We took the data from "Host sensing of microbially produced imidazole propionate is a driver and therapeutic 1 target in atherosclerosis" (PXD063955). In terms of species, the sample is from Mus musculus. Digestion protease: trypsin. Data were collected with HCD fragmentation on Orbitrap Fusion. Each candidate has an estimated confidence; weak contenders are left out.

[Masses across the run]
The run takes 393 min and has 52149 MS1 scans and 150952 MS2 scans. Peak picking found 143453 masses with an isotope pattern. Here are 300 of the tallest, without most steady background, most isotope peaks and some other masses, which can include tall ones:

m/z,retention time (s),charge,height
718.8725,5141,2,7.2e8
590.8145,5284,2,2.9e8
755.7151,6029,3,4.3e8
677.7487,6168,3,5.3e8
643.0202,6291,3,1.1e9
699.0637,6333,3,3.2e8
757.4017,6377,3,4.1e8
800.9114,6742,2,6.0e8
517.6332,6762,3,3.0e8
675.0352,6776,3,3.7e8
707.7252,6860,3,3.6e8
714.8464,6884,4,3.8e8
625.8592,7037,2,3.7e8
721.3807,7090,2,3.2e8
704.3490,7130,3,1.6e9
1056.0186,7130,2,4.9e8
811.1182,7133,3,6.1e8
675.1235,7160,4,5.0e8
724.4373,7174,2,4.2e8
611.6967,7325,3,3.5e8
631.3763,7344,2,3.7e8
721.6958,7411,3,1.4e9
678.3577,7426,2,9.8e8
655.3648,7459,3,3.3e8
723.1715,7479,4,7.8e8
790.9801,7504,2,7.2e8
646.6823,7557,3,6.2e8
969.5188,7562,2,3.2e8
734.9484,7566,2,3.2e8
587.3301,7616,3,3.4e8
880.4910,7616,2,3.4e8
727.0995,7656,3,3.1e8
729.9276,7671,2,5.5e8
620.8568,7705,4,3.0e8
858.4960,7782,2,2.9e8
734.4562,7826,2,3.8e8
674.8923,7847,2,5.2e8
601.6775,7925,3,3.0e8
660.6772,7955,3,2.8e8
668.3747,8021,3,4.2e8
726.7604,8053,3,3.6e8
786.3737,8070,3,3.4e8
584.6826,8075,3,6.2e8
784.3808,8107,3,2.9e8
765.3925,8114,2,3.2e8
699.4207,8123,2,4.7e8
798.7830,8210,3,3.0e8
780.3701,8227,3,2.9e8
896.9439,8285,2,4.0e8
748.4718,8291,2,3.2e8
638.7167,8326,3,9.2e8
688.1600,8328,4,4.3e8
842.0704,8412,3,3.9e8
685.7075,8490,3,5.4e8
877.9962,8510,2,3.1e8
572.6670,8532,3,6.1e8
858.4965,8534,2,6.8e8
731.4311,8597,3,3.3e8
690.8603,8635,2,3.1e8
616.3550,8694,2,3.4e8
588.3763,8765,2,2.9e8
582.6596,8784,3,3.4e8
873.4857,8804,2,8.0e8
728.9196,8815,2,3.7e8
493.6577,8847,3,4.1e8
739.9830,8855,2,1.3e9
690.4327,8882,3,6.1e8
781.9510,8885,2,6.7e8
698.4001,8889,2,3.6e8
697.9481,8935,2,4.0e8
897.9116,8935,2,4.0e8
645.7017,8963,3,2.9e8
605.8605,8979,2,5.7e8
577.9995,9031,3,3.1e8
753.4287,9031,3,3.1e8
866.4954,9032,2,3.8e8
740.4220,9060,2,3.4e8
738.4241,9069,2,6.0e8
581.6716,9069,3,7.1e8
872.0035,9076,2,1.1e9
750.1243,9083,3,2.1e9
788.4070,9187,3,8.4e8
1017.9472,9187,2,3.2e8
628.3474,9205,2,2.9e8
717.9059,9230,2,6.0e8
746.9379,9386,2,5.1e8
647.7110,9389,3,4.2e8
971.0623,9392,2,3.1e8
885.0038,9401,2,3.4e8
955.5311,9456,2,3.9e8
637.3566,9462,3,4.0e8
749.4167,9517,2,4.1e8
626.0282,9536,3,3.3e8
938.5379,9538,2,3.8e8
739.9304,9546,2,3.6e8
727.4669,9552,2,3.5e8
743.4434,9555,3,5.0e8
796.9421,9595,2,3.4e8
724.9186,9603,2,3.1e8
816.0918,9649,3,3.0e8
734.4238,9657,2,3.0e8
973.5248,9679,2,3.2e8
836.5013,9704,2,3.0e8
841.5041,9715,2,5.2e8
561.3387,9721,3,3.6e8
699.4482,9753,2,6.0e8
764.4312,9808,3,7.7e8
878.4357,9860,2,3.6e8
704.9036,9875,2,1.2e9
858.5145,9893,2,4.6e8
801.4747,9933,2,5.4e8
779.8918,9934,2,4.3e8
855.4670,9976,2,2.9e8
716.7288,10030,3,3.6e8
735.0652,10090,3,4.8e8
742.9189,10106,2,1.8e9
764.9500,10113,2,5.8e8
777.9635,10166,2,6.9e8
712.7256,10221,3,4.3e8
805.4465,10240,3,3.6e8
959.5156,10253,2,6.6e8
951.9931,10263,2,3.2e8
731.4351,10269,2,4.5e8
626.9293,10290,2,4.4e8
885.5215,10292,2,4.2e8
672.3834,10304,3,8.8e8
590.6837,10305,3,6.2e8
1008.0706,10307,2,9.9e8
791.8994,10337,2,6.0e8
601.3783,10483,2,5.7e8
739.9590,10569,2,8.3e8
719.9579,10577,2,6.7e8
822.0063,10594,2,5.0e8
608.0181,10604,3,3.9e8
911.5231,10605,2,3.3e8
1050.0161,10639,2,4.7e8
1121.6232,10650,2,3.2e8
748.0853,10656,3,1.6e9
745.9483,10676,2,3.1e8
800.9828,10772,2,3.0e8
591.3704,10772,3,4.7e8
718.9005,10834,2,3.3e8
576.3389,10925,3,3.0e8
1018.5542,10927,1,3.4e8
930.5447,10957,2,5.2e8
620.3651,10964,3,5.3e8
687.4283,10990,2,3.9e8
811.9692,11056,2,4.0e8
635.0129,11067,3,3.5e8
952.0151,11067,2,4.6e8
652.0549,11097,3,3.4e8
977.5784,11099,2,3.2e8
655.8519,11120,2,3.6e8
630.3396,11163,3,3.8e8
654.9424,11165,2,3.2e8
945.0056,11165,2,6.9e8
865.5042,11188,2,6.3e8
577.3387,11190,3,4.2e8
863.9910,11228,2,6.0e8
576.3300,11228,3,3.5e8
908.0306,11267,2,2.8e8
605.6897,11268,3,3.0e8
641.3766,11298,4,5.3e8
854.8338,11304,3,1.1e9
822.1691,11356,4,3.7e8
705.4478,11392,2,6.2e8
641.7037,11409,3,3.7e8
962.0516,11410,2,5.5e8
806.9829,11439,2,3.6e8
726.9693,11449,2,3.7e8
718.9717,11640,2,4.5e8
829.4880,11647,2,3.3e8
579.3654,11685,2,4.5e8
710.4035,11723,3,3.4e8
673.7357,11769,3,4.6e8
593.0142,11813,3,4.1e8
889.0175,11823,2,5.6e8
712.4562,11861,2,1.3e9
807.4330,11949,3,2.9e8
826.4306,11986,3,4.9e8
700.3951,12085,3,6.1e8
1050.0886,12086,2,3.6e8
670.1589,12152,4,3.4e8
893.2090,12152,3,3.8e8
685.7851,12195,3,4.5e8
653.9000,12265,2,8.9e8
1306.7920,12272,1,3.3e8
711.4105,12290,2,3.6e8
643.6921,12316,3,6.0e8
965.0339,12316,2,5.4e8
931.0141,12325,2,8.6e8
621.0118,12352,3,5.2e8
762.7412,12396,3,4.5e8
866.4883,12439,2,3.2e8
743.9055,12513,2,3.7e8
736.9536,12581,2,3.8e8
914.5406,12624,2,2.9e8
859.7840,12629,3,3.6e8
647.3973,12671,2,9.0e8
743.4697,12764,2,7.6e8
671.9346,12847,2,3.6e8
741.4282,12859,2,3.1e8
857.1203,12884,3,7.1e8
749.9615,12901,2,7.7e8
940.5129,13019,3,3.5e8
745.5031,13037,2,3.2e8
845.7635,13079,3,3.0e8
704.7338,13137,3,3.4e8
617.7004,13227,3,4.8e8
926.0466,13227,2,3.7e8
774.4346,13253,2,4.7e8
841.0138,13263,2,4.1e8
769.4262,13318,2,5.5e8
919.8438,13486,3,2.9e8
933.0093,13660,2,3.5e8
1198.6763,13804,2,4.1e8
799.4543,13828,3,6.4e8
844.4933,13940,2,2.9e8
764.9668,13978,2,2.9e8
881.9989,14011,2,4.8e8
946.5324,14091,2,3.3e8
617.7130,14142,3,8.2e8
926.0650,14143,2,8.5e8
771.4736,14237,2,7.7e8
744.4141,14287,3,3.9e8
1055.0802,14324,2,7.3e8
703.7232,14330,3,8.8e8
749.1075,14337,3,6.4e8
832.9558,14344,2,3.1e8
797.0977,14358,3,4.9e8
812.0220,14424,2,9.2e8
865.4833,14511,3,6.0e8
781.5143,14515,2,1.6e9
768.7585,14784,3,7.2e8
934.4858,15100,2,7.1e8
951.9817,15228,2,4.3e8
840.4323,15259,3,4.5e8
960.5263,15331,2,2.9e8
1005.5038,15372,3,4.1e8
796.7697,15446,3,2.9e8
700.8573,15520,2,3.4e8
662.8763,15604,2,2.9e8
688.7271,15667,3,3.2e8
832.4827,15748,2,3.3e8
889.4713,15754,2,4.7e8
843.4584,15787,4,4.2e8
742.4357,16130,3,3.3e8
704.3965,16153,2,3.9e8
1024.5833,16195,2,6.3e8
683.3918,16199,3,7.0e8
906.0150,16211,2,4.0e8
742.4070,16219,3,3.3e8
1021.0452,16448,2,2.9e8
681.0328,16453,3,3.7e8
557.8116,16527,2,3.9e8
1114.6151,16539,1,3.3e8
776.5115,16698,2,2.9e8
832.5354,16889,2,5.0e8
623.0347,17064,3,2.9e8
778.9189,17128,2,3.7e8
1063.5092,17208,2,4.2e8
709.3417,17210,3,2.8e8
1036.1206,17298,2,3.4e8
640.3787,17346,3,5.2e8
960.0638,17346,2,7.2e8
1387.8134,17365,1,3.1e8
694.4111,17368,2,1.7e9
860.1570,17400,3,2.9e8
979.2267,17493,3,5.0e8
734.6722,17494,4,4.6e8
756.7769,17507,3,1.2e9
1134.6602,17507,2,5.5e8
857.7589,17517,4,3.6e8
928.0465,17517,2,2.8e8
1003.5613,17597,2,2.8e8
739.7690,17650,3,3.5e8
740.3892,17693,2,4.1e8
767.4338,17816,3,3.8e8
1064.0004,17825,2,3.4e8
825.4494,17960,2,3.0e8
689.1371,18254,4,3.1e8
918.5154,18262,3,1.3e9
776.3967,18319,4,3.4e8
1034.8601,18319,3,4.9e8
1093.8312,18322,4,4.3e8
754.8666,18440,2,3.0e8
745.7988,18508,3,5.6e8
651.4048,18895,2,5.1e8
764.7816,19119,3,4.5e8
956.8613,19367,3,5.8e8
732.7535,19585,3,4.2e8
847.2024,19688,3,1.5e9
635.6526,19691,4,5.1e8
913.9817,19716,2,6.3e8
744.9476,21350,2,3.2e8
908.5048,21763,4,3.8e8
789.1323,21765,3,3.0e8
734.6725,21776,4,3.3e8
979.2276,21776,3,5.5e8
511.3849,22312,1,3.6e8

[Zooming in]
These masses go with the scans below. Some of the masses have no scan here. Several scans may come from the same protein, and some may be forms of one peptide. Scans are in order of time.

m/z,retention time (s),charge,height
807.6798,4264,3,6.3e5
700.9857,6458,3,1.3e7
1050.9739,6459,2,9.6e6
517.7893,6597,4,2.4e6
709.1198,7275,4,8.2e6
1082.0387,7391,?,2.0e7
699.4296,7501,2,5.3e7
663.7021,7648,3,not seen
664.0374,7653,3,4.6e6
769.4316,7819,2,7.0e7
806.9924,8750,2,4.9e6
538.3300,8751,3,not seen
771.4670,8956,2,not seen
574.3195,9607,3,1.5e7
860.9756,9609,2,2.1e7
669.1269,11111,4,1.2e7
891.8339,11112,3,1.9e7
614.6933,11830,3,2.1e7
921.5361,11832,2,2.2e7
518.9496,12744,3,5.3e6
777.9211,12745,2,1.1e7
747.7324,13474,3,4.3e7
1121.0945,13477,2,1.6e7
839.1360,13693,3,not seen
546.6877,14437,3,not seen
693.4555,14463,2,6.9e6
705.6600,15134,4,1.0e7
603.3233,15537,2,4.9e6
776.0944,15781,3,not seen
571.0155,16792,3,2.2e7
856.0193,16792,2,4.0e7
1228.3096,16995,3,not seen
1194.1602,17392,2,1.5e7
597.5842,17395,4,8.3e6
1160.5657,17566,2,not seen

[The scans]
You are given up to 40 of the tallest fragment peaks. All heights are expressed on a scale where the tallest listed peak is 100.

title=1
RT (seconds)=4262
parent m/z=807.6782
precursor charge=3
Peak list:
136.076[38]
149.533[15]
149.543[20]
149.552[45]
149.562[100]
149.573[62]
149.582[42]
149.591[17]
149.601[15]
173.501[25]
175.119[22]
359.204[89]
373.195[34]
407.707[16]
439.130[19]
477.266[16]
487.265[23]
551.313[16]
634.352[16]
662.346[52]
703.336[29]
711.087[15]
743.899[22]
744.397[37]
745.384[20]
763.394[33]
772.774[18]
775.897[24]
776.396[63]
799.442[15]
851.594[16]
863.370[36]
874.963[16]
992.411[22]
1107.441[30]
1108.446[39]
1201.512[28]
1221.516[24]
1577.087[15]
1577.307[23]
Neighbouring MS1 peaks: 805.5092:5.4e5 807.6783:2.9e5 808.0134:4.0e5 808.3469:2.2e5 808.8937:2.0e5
Peptide matches:
* (+304.21)-GDGQTC(+57.02)YDIDEC(+57.02)SEQPSR: very high
From: Nidogen-1 (Nid1, P10493)
Annotated peaks:
359.204  y3
662.346  b4
1108.446  y9 M+1
136.076  Imm-Y
863.370  y7
763.394  b5
1107.441  y9
703.336  y6
1201.512  b8
487.265  y4
992.411  y8
175.119  y1
745.384  b5-H2O
439.130  internal C(+57.02)YD
477.266  b2
634.352  a4

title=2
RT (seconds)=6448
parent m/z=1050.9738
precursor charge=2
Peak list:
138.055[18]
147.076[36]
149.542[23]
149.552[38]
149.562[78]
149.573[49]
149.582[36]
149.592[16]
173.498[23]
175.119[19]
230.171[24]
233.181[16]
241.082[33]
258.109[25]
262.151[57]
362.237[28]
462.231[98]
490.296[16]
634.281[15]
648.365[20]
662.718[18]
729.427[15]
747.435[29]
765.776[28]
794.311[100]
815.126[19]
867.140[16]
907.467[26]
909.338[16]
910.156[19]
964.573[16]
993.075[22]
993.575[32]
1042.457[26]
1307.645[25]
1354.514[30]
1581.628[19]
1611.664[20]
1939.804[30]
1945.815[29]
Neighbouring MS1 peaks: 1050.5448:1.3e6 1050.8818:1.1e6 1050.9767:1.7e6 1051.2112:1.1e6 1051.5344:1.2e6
Peptide matches:
* (+304.21)-GQGTVC(+57.02)WVDC(+57.02)GDAESR: very high
From: Protein disulfide-isomerase A5 (Pdia5, Q921X9)
Annotated peaks:
794.311  y7
462.231  y4
262.151  y2
1354.514  y11
747.435  b5
362.237  b1
907.467  b6
1042.457  prec-NH3++
1307.645  b9
648.365  b4
1611.664  y14
175.119  y1
909.338  y8
490.296  b2
729.427  b5-H2O
634.281  y6

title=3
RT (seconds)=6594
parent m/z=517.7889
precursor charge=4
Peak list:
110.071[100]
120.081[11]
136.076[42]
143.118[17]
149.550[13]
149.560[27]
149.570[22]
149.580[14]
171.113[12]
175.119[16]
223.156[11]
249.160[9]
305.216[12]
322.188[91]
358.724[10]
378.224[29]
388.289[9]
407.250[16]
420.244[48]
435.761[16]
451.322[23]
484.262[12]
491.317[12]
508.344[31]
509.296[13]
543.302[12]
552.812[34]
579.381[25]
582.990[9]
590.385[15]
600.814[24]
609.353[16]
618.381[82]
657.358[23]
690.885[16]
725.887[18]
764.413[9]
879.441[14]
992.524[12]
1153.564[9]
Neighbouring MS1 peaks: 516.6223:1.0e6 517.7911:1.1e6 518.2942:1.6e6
Peptide matches:
* (+304.21)-DVVHIDSEK(+304.21)DFR: very high
From: Protein disulfide-isomerase A5 (Pdia5, Q921X9)
Annotated peaks:
110.071  Imm-H
322.188  y2
618.381  b3
420.244  b1
378.224  b4++
600.814  y7++
657.358  y8++
725.887  y9++
175.119  y1
590.385  a3
305.216  intact tag
484.262  y9+++
543.302  y6++
491.317  a2
120.081  Imm-F
764.413  internal DSEK(+304.21)
582.990  b10+++

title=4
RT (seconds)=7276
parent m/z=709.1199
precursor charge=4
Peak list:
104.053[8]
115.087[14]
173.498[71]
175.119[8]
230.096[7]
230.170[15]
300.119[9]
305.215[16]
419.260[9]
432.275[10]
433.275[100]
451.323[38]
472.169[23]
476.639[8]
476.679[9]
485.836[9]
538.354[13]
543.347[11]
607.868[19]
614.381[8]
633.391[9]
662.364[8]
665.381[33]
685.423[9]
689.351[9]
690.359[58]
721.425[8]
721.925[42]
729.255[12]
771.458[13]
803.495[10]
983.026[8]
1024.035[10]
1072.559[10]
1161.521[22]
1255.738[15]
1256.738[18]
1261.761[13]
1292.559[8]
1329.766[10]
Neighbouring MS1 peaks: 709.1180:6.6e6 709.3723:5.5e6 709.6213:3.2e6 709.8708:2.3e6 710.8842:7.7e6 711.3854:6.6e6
Peptide matches:
* (+304.21)-QPC(+57.02)PSDGDMVIDEDK(+304.21)SK(+304.21): very high
From: PC4 and SFRS1-interacting protein (Psip1, Q99JF8)
Annotated peaks:
433.275  b1
690.359  b3
721.925  y7++
451.323  y1
665.381  y6++
472.169  internal PSDGD
1161.521  b8
607.868  y5++
305.215  intact tag
538.354  y2
771.458  y8++
543.347  y4++
1329.766  y6
1024.035  y13++
1072.559  y14++
300.119  internal PSD
485.836  y3++
1292.559  b9
104.053  Imm-M
662.364  a3

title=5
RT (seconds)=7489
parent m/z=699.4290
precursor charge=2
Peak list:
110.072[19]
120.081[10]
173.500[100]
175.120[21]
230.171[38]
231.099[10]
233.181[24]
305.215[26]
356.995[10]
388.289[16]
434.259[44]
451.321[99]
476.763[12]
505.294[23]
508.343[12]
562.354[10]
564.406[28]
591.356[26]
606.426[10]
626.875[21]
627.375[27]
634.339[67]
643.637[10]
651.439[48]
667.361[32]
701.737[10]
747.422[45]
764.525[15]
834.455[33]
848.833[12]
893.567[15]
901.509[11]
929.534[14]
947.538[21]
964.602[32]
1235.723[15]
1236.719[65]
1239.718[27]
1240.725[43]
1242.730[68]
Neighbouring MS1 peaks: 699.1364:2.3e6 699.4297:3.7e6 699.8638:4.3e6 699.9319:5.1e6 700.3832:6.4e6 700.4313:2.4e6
Peptide matches:
* (+304.21)-EAEISLK(+304.21): very high
From: PC4 and SFRS1-interacting protein (Psip1, Q99JF8)
Annotated peaks:
451.321  y1
634.339  b3
651.439  y3
747.422  b4
434.259  b1
834.455  b5
964.602  y6
564.406  y2
305.215  intact tag
505.294  b2
947.538  b6
893.567  y5
764.525  y4
929.534  b6-H2O

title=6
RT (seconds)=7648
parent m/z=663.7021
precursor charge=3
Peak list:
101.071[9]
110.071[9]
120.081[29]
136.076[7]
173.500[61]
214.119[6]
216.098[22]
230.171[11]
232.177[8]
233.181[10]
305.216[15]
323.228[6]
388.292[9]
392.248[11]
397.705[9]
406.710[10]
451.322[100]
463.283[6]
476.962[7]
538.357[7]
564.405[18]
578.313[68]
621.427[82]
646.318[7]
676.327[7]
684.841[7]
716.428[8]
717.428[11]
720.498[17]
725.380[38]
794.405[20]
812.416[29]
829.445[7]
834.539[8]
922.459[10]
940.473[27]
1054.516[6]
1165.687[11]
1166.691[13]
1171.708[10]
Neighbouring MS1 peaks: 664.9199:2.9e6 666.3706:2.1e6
Peptide matches:
* (+304.21)-SADFSQNTNVGIK(+304.21): very high
From: Fanconi anemia group I protein homolog (Fanci, Q8K368)
Annotated peaks:
451.322  y1
621.427  y3
578.313  b3
725.380  b4
812.416  b5
120.081  Imm-F
940.473  b6
216.098  internal SQ
794.405  b5-H2O
564.405  y2
720.498  y4
305.216  intact tag
392.248  b1
922.459  b6-H2O
101.071  Imm-Q
834.539  y5
214.119  internal NV
1054.516  b7
463.283  b2

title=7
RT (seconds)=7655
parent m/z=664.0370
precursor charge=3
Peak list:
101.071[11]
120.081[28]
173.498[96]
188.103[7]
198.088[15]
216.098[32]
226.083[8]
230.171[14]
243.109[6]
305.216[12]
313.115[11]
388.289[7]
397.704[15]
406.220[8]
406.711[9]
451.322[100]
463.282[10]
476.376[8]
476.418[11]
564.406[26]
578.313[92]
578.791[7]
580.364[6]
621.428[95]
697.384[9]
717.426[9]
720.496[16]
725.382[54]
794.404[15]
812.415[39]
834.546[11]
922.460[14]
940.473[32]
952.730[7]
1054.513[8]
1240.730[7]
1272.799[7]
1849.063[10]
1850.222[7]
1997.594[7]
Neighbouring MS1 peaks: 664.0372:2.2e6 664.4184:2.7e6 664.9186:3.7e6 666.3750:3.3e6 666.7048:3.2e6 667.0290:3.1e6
Peptide matches:
* (+304.21)-SADFSQNTNVGIK(+304.21) at M+1: very high
From: Fanconi anemia group I protein homolog (Fanci, Q8K368)
Annotated peaks:
451.322  y1
621.428  y3
578.313  b3
725.382  b4
812.415  b5
216.098  internal SQ
940.473  b6
120.081  Imm-F
564.406  y2
720.496  y4
198.088  internal SQ-H2O
794.404  b5-H2O
922.460  b6-H2O
305.216  intact tag
101.071  Imm-Q
834.546  y5
463.282  b2
697.384  a4
1054.513  b7
188.103  internal SQ-CO
243.109  internal QN

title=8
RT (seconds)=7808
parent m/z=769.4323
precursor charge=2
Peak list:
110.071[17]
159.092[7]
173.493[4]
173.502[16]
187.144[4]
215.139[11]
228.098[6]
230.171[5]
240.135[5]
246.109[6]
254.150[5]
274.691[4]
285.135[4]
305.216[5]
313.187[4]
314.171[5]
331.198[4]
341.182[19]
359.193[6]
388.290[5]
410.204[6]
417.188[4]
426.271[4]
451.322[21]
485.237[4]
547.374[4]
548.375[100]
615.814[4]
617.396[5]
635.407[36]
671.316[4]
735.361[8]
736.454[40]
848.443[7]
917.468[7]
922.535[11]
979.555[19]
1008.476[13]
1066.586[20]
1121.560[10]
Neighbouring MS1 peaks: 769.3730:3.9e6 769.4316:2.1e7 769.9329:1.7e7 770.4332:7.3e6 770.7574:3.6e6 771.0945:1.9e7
Peptide matches:
* LTGSLSGWTSPK(+304.21): very high
From: Aconitate hydratase, mitochondrial (Aco2, Q99KI0)
Annotated peaks:
548.375  y2
736.454  y4
635.407  y3
451.322  y1
1066.586  y7
341.182  b4-H2O
979.555  y6
215.139  b2
922.535  y5
159.092  Imm-W
359.193  b4
228.098  internal TGS-H2O
246.109  internal TGS
617.396  y3-H2O
305.216  intact tag
254.150  b3-H2O
331.198  a4
187.144  a2

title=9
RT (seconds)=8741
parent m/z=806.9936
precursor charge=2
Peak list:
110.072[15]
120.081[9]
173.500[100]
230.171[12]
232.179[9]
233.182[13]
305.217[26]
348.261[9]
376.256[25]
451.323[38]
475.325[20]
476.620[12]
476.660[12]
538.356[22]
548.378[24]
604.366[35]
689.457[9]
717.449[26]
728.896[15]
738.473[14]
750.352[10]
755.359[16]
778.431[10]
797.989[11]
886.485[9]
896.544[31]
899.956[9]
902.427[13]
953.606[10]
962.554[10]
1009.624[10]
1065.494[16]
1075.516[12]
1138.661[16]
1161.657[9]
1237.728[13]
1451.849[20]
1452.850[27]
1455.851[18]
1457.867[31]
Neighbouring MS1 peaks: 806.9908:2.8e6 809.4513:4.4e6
Peptide matches:
* (+304.21)-AVEIGTSLSK(+304.21): very high
From: Fanconi anemia group I protein homolog (Fanci, Q8K368)
Annotated peaks:
451.323  y1
604.366  b3
896.544  y6
305.217  intact tag
717.449  b4
376.256  b1
538.356  y2
475.325  b2
1138.661  y8
738.473  y4
1237.728  y9
797.989  prec-H2O++
962.554  b7
1009.624  y7
689.457  a4
348.261  a1

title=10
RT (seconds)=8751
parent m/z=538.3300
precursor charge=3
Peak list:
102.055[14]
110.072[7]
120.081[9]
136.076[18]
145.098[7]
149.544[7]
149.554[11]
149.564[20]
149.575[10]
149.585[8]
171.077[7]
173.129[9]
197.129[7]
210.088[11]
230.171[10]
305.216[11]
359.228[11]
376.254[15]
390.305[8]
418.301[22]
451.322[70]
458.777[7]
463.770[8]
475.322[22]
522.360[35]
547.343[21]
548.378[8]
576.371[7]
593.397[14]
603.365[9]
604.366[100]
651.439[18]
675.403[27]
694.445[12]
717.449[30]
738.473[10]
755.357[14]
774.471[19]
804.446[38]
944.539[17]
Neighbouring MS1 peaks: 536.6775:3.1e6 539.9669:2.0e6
The same neutral mass as scan 9, at another charge and at about the same time. The peaks in common include scan 9's b1, b2, b3, b4, y1 and y4.
Peptide matches:
* (+304.21)-AVEIGTSLSK(+304.21): very high
From: Fanconi anemia group I protein homolog (Fanci, Q8K368)
Annotated peaks:
604.366  b3
451.322  y1
717.449  b4
475.322  b2
774.471  b5
651.439  y3
944.539  b7-H2O
376.254  b1
102.055  Imm-E
305.216  intact tag
738.473  y4
576.371  a3

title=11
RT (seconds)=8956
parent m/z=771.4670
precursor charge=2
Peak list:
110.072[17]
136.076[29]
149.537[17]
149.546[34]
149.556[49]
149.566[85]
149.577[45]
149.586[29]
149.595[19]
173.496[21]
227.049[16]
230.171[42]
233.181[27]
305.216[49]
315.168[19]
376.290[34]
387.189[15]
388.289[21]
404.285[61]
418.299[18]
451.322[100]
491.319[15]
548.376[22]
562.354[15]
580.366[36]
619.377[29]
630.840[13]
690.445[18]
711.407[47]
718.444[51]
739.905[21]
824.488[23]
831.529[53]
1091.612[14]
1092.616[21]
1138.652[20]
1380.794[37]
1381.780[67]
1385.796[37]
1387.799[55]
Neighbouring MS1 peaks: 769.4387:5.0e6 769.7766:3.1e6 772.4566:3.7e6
Peptide matches:
* (+304.21)-VSQVIMEK(+304.21): very high
From: PC4 and SFRS1-interacting protein (Psip1, Q99JF8)
Annotated peaks:
451.322  y1
404.285  b1
831.529  b5
718.444  b4
305.216  intact tag
711.407  y3
580.366  y2
376.290  a1
619.377  b3
824.488  y4
1138.652  y7
315.168  internal SQV
491.319  b2
562.354  y2-H2O
1091.612  b7

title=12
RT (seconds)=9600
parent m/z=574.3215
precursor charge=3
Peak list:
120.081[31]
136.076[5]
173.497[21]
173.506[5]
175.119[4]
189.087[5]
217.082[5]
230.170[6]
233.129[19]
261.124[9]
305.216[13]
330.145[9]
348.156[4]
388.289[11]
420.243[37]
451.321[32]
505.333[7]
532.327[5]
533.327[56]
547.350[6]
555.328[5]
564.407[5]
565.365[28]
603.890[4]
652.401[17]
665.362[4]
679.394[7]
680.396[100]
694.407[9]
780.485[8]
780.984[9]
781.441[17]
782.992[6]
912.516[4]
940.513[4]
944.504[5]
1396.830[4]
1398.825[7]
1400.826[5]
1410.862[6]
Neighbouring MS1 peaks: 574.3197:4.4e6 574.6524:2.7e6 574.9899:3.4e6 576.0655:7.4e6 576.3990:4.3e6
Peptide matches:
* (+304.21)-DIFPYSENK(+304.21): very high
From: PC4 and SFRS1-interacting protein (Psip1, Q99JF8)
Annotated peaks:
680.396  b3
533.327  b2
420.243  b1
451.321  y1
120.081  Imm-F
565.365  y2
233.129  internal PY-CO
781.441  y4
652.401  a3
305.216  intact tag
330.145  internal PYS-H2O
261.124  internal PY
694.407  y3
505.333  a2
136.076  Imm-Y
944.504  y5
189.087  internal SE-CO
217.082  internal SE
348.156  internal PYS
912.516  a5
940.513  b5

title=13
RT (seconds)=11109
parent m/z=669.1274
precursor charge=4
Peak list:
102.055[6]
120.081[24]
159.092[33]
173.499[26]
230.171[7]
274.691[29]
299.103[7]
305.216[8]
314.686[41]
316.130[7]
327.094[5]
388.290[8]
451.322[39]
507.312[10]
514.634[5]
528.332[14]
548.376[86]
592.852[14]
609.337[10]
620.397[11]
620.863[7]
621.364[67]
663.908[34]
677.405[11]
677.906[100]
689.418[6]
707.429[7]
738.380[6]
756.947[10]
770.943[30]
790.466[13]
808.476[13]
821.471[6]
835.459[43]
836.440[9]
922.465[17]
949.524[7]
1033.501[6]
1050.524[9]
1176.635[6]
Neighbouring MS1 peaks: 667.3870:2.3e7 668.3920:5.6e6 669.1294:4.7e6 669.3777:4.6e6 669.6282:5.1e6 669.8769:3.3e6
Peptide matches:
* (+304.21)-K(+304.21)GFNEGLWEIDNNPK(+304.21): very high
From: PC4 and SFRS1-interacting protein (Psip1, Q99JF8)
Annotated peaks:
677.906  b7++
548.376  y2
621.364  b6++
451.322  y1
159.092  Imm-W
770.943  b8++
274.691  y2++
120.081  Imm-F
592.852  b5++
528.332  b4++
305.216  intact tag
316.130  internal WE
949.524  b11++
102.055  Imm-E

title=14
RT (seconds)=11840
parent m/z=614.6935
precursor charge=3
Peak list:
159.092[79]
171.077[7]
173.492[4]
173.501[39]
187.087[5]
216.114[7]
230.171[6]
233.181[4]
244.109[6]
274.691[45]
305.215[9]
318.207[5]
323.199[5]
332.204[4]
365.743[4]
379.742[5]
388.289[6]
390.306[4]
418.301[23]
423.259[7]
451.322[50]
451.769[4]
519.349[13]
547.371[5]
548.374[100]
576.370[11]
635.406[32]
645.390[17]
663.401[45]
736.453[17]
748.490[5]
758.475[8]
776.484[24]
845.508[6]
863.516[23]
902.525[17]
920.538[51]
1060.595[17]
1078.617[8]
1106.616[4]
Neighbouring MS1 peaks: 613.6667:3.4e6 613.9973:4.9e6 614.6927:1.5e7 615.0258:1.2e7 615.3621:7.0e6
Relative to scan 8, this peptide measures about 304.21 Da heavier. Recurring here: that scan's y1, y2, y3 and y4. Moved by the same mass: that scan's b2 to 519.349, b4 to 663.401.
Peptide matches:
* (+304.21)-LTGSLSGWTSPK(+304.21): very high
From: Aconitate hydratase, mitochondrial (Aco2, Q99KI0)
Annotated peaks:
548.374  y2
159.092  Imm-W
920.538  b7
451.322  y1
663.401  b4
274.691  y2++
635.406  y3
776.484  b5
418.301  b1
863.516  b6
736.453  y4
645.390  b4-H2O
902.525  b7-H2O
519.349  b2
576.370  b3
305.215  intact tag
1078.617  a8
758.475  b5-H2O
216.114  internal GW-CO
244.109  internal GW
845.508  b6-H2O
748.490  a5
318.207  y3++
1106.616  b8
390.306  a1

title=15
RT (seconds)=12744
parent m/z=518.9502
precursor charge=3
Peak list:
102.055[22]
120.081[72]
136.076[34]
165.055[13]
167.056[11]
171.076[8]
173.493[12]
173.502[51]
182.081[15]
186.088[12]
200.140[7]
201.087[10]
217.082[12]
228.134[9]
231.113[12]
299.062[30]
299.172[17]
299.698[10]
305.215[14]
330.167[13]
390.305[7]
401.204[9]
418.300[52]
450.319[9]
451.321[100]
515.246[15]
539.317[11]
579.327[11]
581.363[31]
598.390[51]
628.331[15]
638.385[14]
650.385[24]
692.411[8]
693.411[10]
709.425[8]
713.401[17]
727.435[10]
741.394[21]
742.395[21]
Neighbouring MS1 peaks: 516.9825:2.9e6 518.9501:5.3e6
Peptide matches:
* TDIANLAEEFK(+304.21): very high
From: Aconitate hydratase, mitochondrial (Aco2, Q99KI0)
Annotated peaks:
451.321  y1
120.081  Imm-F
598.390  y2
581.363  y2-NH3
102.055  Imm-E
299.172  internal IAN
628.331  b6
515.246  b5
305.215  intact tag
330.167  b3
217.082  b2
186.088  internal AN
299.698  y2++
727.435  y3
201.087  internal AE
228.134  internal NL
401.204  b4
709.425  y3-H2O
200.140  internal NL-CO

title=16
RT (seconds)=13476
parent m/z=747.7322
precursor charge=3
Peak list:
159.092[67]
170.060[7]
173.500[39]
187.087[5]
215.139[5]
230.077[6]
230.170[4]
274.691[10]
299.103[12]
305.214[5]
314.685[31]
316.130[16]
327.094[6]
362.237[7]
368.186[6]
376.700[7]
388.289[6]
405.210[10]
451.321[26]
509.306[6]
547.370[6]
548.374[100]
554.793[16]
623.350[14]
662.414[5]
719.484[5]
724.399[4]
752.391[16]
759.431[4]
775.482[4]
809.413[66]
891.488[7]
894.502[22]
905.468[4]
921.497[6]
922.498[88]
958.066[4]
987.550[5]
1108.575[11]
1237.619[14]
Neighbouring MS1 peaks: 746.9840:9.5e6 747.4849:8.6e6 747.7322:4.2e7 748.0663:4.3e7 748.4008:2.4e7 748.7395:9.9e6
Compared with scan 13, this peptide measures about 432.31 Da lighter. Shared peaks include that scan's y1, y2 and y2++.
Peptide matches:
* (+304.21)-GFNEGLWEIDNNPK(+304.21): very high
From: PC4 and SFRS1-interacting protein (Psip1, Q99JF8)
Annotated peaks:
548.374  y2
922.498  b6
159.092  Imm-W
809.413  b5
451.321  y1
894.502  a6
316.130  internal WE
752.391  b4
1237.619  b8
623.350  b3
1108.575  b7
274.691  y2++
891.488  y5
362.237  b1
230.077  internal DN
509.306  b2
662.414  y3
305.214  intact tag
987.550  y6-NH3
905.468  b6-NH3
759.431  y4-NH3
724.399  a4

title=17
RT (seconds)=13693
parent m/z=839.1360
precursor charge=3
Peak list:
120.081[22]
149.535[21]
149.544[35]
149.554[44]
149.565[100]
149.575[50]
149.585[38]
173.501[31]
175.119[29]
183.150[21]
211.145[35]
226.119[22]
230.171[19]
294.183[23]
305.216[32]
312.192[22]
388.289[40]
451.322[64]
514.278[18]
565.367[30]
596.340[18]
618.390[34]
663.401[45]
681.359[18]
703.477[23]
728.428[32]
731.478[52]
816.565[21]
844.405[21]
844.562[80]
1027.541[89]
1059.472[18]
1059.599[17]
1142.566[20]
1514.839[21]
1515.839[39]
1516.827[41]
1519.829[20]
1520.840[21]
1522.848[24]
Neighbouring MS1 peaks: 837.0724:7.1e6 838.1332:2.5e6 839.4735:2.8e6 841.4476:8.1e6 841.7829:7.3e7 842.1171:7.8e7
Peptide matches:
* K(+304.21)QGLLPLTFADPSDYNK(+304.21): high
From: Aconitate hydratase, mitochondrial (Aco2, Q99KI0)
Annotated peaks:
1027.541  y6
844.562  b5
451.322  y1
731.478  b4
618.390  b3
305.216  intact tag
728.428  y3
565.367  y2
294.183  internal PLT-H2O
703.477  a4
312.192  internal PLT
120.081  Imm-F
816.565  a5
1142.566  y7
514.278  y6++

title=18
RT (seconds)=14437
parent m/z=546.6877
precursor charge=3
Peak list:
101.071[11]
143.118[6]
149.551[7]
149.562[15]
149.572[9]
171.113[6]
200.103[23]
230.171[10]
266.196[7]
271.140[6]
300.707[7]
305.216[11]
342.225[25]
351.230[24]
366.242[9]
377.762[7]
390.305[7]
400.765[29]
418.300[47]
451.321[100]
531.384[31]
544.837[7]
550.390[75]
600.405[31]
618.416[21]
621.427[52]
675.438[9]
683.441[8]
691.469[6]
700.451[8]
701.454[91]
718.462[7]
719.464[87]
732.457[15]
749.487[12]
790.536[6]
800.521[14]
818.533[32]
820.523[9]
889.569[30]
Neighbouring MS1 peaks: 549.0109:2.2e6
Peptide matches:
* (+304.21)-LLSTVAQAVK(+304.21): very high
From: Protein disulfide-isomerase A5 (Pdia5, Q921X9)
Annotated peaks:
451.321  y1
701.454  b4-H2O
719.464  b4
550.390  y2
621.427  y3
418.300  b1
818.533  b5
600.405  b3-H2O
531.384  b2
889.569  b6
200.103  internal AQ
618.416  b3
732.457  y4-NH3
800.521  b5-H2O
749.487  y4
305.216  intact tag
101.071  Imm-Q
820.523  y5
390.305  a1
143.118  internal VA-CO
790.536  a5
271.140  internal AQA
171.113  internal VA
691.469  a4

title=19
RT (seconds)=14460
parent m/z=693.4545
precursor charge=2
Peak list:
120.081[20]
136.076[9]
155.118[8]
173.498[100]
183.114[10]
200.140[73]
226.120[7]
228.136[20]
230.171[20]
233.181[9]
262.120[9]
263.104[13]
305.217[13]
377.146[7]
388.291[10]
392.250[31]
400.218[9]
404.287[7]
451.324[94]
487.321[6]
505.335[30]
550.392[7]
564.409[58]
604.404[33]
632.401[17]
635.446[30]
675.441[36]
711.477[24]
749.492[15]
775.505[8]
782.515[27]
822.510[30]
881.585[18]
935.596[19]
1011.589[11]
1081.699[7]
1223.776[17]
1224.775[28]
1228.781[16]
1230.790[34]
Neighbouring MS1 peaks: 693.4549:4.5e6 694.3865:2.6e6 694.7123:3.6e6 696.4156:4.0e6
Peptide matches:
* (+304.21)-SIVAFLK(+304.21): very high
From: Protein disulfide-isomerase A5 (Pdia5, Q921X9)
Annotated peaks:
451.324  y1
564.409  y2
675.441  b4
604.404  b3
392.250  b1
505.335  b2
822.510  b5
782.515  y4
711.477  y3
120.081  Imm-F
935.596  b6
881.585  y5
305.217  intact tag
487.321  b2-H2O

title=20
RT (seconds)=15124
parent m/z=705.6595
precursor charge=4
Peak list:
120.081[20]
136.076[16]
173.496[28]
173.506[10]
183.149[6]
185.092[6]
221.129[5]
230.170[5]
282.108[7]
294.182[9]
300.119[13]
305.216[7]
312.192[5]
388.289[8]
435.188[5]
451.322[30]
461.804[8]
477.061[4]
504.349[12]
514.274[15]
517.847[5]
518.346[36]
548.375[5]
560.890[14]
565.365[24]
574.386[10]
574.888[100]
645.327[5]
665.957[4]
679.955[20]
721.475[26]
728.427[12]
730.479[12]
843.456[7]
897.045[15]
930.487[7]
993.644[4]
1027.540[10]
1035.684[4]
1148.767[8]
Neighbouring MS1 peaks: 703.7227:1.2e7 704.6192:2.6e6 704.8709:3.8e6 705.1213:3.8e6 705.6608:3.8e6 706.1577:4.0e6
Relative to scan 17, this peptide measures about 304.22 Da heavier. Shared peaks include that scan's y1, y2, y3, y6 and y6++. Shifted by that mass: that scan's b4 to 1035.684, b5 to 1148.767.
Peptide matches:
* (+304.21)-K(+304.21)QGLLPLTFADPSDYNK(+304.21): very high
From: Aconitate hydratase, mitochondrial (Aco2, Q99KI0)
Annotated peaks:
574.888  b5++
518.346  b4++
451.322  y1
721.475  b8-H2O++
565.365  y2
120.081  Imm-F
679.955  b7++
136.076  Imm-Y
514.274  y6++
897.045  b11++
300.119  internal DPS
728.427  y3
730.479  b8++
1027.540  y6
294.182  internal PLT-H2O
461.804  b3++
1148.767  b5
282.108  internal DPS-H2O
305.216  intact tag
930.487  y5
843.456  y4
185.092  internal PS
435.188  internal TFAD
312.192  internal PLT
645.327  internal PLTFAD
1035.684  b4

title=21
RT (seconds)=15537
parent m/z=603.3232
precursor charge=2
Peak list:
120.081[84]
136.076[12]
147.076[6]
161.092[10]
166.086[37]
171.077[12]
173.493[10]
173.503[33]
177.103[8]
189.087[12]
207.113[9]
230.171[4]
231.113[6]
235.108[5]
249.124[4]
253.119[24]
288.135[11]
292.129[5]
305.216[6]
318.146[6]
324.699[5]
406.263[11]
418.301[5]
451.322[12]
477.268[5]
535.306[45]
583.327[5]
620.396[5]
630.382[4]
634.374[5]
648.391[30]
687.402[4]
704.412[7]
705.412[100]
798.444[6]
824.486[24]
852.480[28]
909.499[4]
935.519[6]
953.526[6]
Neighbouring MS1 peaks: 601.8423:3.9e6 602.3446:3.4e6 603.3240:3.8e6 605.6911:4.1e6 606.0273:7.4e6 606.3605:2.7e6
Peptide matches:
* (+304.21)-TELGFTSF: very high
From: Protein disulfide-isomerase A5 (Pdia5, Q921X9)
Annotated peaks:
705.412  b4
120.081  Imm-F
535.306  b2
166.086  y1
648.391  b3
852.480  b5
824.486  a5
253.119  y2
189.087  internal TS
171.077  internal TS-H2O
406.263  b1
161.092  internal TS-CO
305.216  intact tag
231.113  internal FT-H2O
953.526  b6
935.519  b6-H2O
620.396  a3
235.108  y2-H2O
249.124  internal FT
630.382  b3-H2O
687.402  b4-H2O

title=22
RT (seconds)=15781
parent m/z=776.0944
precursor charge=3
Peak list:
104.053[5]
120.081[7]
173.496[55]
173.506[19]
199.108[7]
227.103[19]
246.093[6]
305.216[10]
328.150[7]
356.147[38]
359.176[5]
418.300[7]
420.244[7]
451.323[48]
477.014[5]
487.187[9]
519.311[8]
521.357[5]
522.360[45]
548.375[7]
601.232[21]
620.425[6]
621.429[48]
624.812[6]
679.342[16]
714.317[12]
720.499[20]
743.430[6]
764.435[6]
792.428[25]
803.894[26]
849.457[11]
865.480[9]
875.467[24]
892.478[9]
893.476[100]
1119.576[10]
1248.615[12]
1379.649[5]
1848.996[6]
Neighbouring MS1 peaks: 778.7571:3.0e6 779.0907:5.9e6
Peptide matches:
* (+304.21)-DVC(+57.02)LTPEEMNLVVAK(+304.21): very high
From: Fanconi anemia group I protein homolog (Fanci, Q8K368)
Annotated peaks:
893.476  b5
451.323  y1
621.429  y3
522.360  y2
356.147  internal PEE
792.428  b4
875.467  b5-H2O
601.232  internal PEEMN
720.499  y4
227.103  internal PE
679.342  b3
714.317  internal PEEMNL
1248.615  b8
305.216  intact tag
1119.576  b7
865.480  a5
487.187  internal PEEM
519.311  b2
199.108  internal TP
420.244  b1
328.150  internal TPE
764.435  a4
246.093  internal MN
104.053  Imm-M
1379.649  b9
359.176  internal MNL

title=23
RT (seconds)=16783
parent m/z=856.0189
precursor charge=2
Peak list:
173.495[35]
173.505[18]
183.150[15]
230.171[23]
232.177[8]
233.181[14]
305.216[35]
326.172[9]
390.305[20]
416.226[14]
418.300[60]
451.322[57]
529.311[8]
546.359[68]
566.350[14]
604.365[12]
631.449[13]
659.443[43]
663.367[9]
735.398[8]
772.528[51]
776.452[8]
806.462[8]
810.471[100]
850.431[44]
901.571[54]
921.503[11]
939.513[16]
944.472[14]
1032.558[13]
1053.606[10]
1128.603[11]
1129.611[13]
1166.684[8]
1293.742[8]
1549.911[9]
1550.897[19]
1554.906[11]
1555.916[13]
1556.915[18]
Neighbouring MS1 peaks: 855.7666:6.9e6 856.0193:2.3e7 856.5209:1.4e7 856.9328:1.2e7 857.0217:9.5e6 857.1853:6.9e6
Peptide matches:
* (+304.21)-LQLLEPFDK(+304.21): very high
From: Aconitate hydratase, mitochondrial (Aco2, Q99KI0)
Annotated peaks:
810.471  y4
546.359  b2
418.300  b1
451.322  y1
901.571  b5
772.528  b4
659.443  b3
305.216  intact tag
390.305  a1
939.513  y5
566.350  y2
631.449  a3
921.503  y5-H2O
1293.742  y8
Probably co-isolated: (+304.21)-GLEMDPIDC(+57.02)TPPEYILPGSR (3+), giving y4 416.226, y5 529.311, b3 604.365, b5 850.431, y10 1128.603

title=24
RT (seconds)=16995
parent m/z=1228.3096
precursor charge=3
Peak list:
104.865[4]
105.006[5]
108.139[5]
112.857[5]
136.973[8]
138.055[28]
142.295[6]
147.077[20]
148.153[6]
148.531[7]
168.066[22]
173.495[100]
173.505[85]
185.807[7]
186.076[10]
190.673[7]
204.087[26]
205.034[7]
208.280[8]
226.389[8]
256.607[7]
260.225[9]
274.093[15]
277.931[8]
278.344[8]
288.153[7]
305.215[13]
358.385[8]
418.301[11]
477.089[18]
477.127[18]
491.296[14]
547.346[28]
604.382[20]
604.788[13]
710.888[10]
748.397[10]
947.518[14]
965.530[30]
Peptide matches: no reliable match

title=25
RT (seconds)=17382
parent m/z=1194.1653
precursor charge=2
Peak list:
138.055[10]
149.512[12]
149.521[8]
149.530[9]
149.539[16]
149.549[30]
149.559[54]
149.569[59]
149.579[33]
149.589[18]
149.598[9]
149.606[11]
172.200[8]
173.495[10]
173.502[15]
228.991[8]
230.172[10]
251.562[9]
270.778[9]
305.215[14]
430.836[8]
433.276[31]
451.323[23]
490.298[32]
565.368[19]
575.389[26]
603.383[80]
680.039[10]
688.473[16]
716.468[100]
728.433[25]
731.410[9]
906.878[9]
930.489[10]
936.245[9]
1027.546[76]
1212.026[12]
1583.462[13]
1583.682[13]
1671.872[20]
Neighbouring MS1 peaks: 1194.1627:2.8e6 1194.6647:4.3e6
Relative to scan 17, this peptide measures about 128.07 Da lighter. Recurring here: that scan's y1, y2, y3 and y6.
Peptide matches:
* (+304.21)-QGLLPLTFADPSDYNK(+304.21): very high
From: Aconitate hydratase, mitochondrial (Aco2, Q99KI0)
Annotated peaks:
716.468  b4
603.383  b3
1027.546  y6
490.298  b2
433.276  b1
575.389  a3
728.433  y3
451.323  y1
1671.872  y12
565.368  y2
688.473  a4
305.215  intact tag
930.489  y5

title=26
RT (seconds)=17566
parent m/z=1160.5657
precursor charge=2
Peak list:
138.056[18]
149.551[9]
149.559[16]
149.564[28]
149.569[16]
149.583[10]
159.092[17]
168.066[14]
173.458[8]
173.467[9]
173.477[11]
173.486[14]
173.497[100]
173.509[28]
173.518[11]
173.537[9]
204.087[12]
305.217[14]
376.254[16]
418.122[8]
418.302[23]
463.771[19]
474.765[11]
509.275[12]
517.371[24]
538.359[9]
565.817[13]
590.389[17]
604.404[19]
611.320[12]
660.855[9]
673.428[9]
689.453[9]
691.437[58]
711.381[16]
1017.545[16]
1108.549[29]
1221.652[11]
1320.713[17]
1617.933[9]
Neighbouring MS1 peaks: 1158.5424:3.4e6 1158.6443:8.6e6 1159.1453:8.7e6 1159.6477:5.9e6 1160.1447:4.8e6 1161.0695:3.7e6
Peptide matches: no peptide assigned

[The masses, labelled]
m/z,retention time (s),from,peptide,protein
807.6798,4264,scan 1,(+304.21)-GDGQTC(+57.02)YDIDEC(+57.02)SEQPSR,Nid1
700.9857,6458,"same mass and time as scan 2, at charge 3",(+304.21)-GQGTVC(+57.02)WVDC(+57.02)GDAESR,Pdia5
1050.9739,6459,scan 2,(+304.21)-GQGTVC(+57.02)WVDC(+57.02)GDAESR,Pdia5
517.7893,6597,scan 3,(+304.21)-DVVHIDSEK(+304.21)DFR,Pdia5
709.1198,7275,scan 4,(+304.21)-QPC(+57.02)PSDGDMVIDEDK(+304.21)SK(+304.21),Psip1
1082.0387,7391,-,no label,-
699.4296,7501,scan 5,(+304.21)-EAEISLK(+304.21),Psip1
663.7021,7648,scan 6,(+304.21)-SADFSQNTNVGIK(+304.21),Fanci
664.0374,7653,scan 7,(+304.21)-SADFSQNTNVGIK(+304.21) at M+1,Fanci
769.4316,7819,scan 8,LTGSLSGWTSPK(+304.21),Aco2
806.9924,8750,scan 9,(+304.21)-AVEIGTSLSK(+304.21),Fanci
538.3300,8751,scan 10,(+304.21)-AVEIGTSLSK(+304.21),Fanci
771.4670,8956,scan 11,(+304.21)-VSQVIMEK(+304.21),Psip1
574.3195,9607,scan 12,(+304.21)-DIFPYSENK(+304.21),Psip1
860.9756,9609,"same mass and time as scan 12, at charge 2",(+304.21)-DIFPYSENK(+304.21),Psip1
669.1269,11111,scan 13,(+304.21)-K(+304.21)GFNEGLWEIDNNPK(+304.21),Psip1
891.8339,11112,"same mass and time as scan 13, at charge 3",(+304.21)-K(+304.21)GFNEGLWEIDNNPK(+304.21),Psip1
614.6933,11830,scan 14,(+304.21)-LTGSLSGWTSPK(+304.21),Aco2
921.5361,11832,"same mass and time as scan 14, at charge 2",(+304.21)-LTGSLSGWTSPK(+304.21),Aco2
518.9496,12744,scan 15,TDIANLAEEFK(+304.21),Aco2
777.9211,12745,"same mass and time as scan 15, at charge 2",TDIANLAEEFK(+304.21),Aco2
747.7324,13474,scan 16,(+304.21)-GFNEGLWEIDNNPK(+304.21),Psip1
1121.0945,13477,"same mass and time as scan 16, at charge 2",(+304.21)-GFNEGLWEIDNNPK(+304.21),Psip1
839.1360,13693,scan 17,K(+304.21)QGLLPLTFADPSDYNK(+304.21),Aco2
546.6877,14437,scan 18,(+304.21)-LLSTVAQAVK(+304.21),Pdia5
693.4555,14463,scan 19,(+304.21)-SIVAFLK(+304.21),Pdia5
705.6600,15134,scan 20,(+304.21)-K(+304.21)QGLLPLTFADPSDYNK(+304.21),Aco2
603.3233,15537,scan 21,(+304.21)-TELGFTSF,Pdia5
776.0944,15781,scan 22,(+304.21)-DVC(+57.02)LTPEEMNLVVAK(+304.21),Fanci
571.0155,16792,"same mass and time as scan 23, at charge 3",(+304.21)-LQLLEPFDK(+304.21),Aco2
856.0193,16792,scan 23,(+304.21)-LQLLEPFDK(+304.21),Aco2
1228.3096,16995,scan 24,no label,-
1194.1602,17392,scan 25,(+304.21)-QGLLPLTFADPSDYNK(+304.21),Aco2
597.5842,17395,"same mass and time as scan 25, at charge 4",(+304.21)-QGLLPLTFADPSDYNK(+304.21),Aco2
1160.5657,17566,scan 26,no label,-

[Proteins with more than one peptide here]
- Scans 2, 3, 18, 19 and 21: 5 peptides of Protein disulfide-isomerase A5 (Pdia5, Q921X9). These scans cover residues 64-89, 128-134, 150-161 and 491-498 of its 517 residues.
- Scans 4, 5, 11, 12, 13 and 16: 6 peptides of PC4 and SFRS1-interacting protein (Psip1, Q99JF8). These scans cover residues 57-65, 75-89, 201-217, 406-413 and 516-522 of its 528 residues.
- Scans 6, 7, 9, 10 and 22: 3 peptides of Fanconi anemia group I protein homolog (Fanci, Q8K368). These scans cover residues 183-197, 403-412 and 725-737 of its 1330 residues.
- Scans 8, 14, 15, 17, 20, 23 and 25: 5 peptides of Aconitate hydratase, mitochondrial (Aco2, Q99KI0). These scans cover residues 234-245, 313-323, 565-573 and 701-717 of its 780 residues.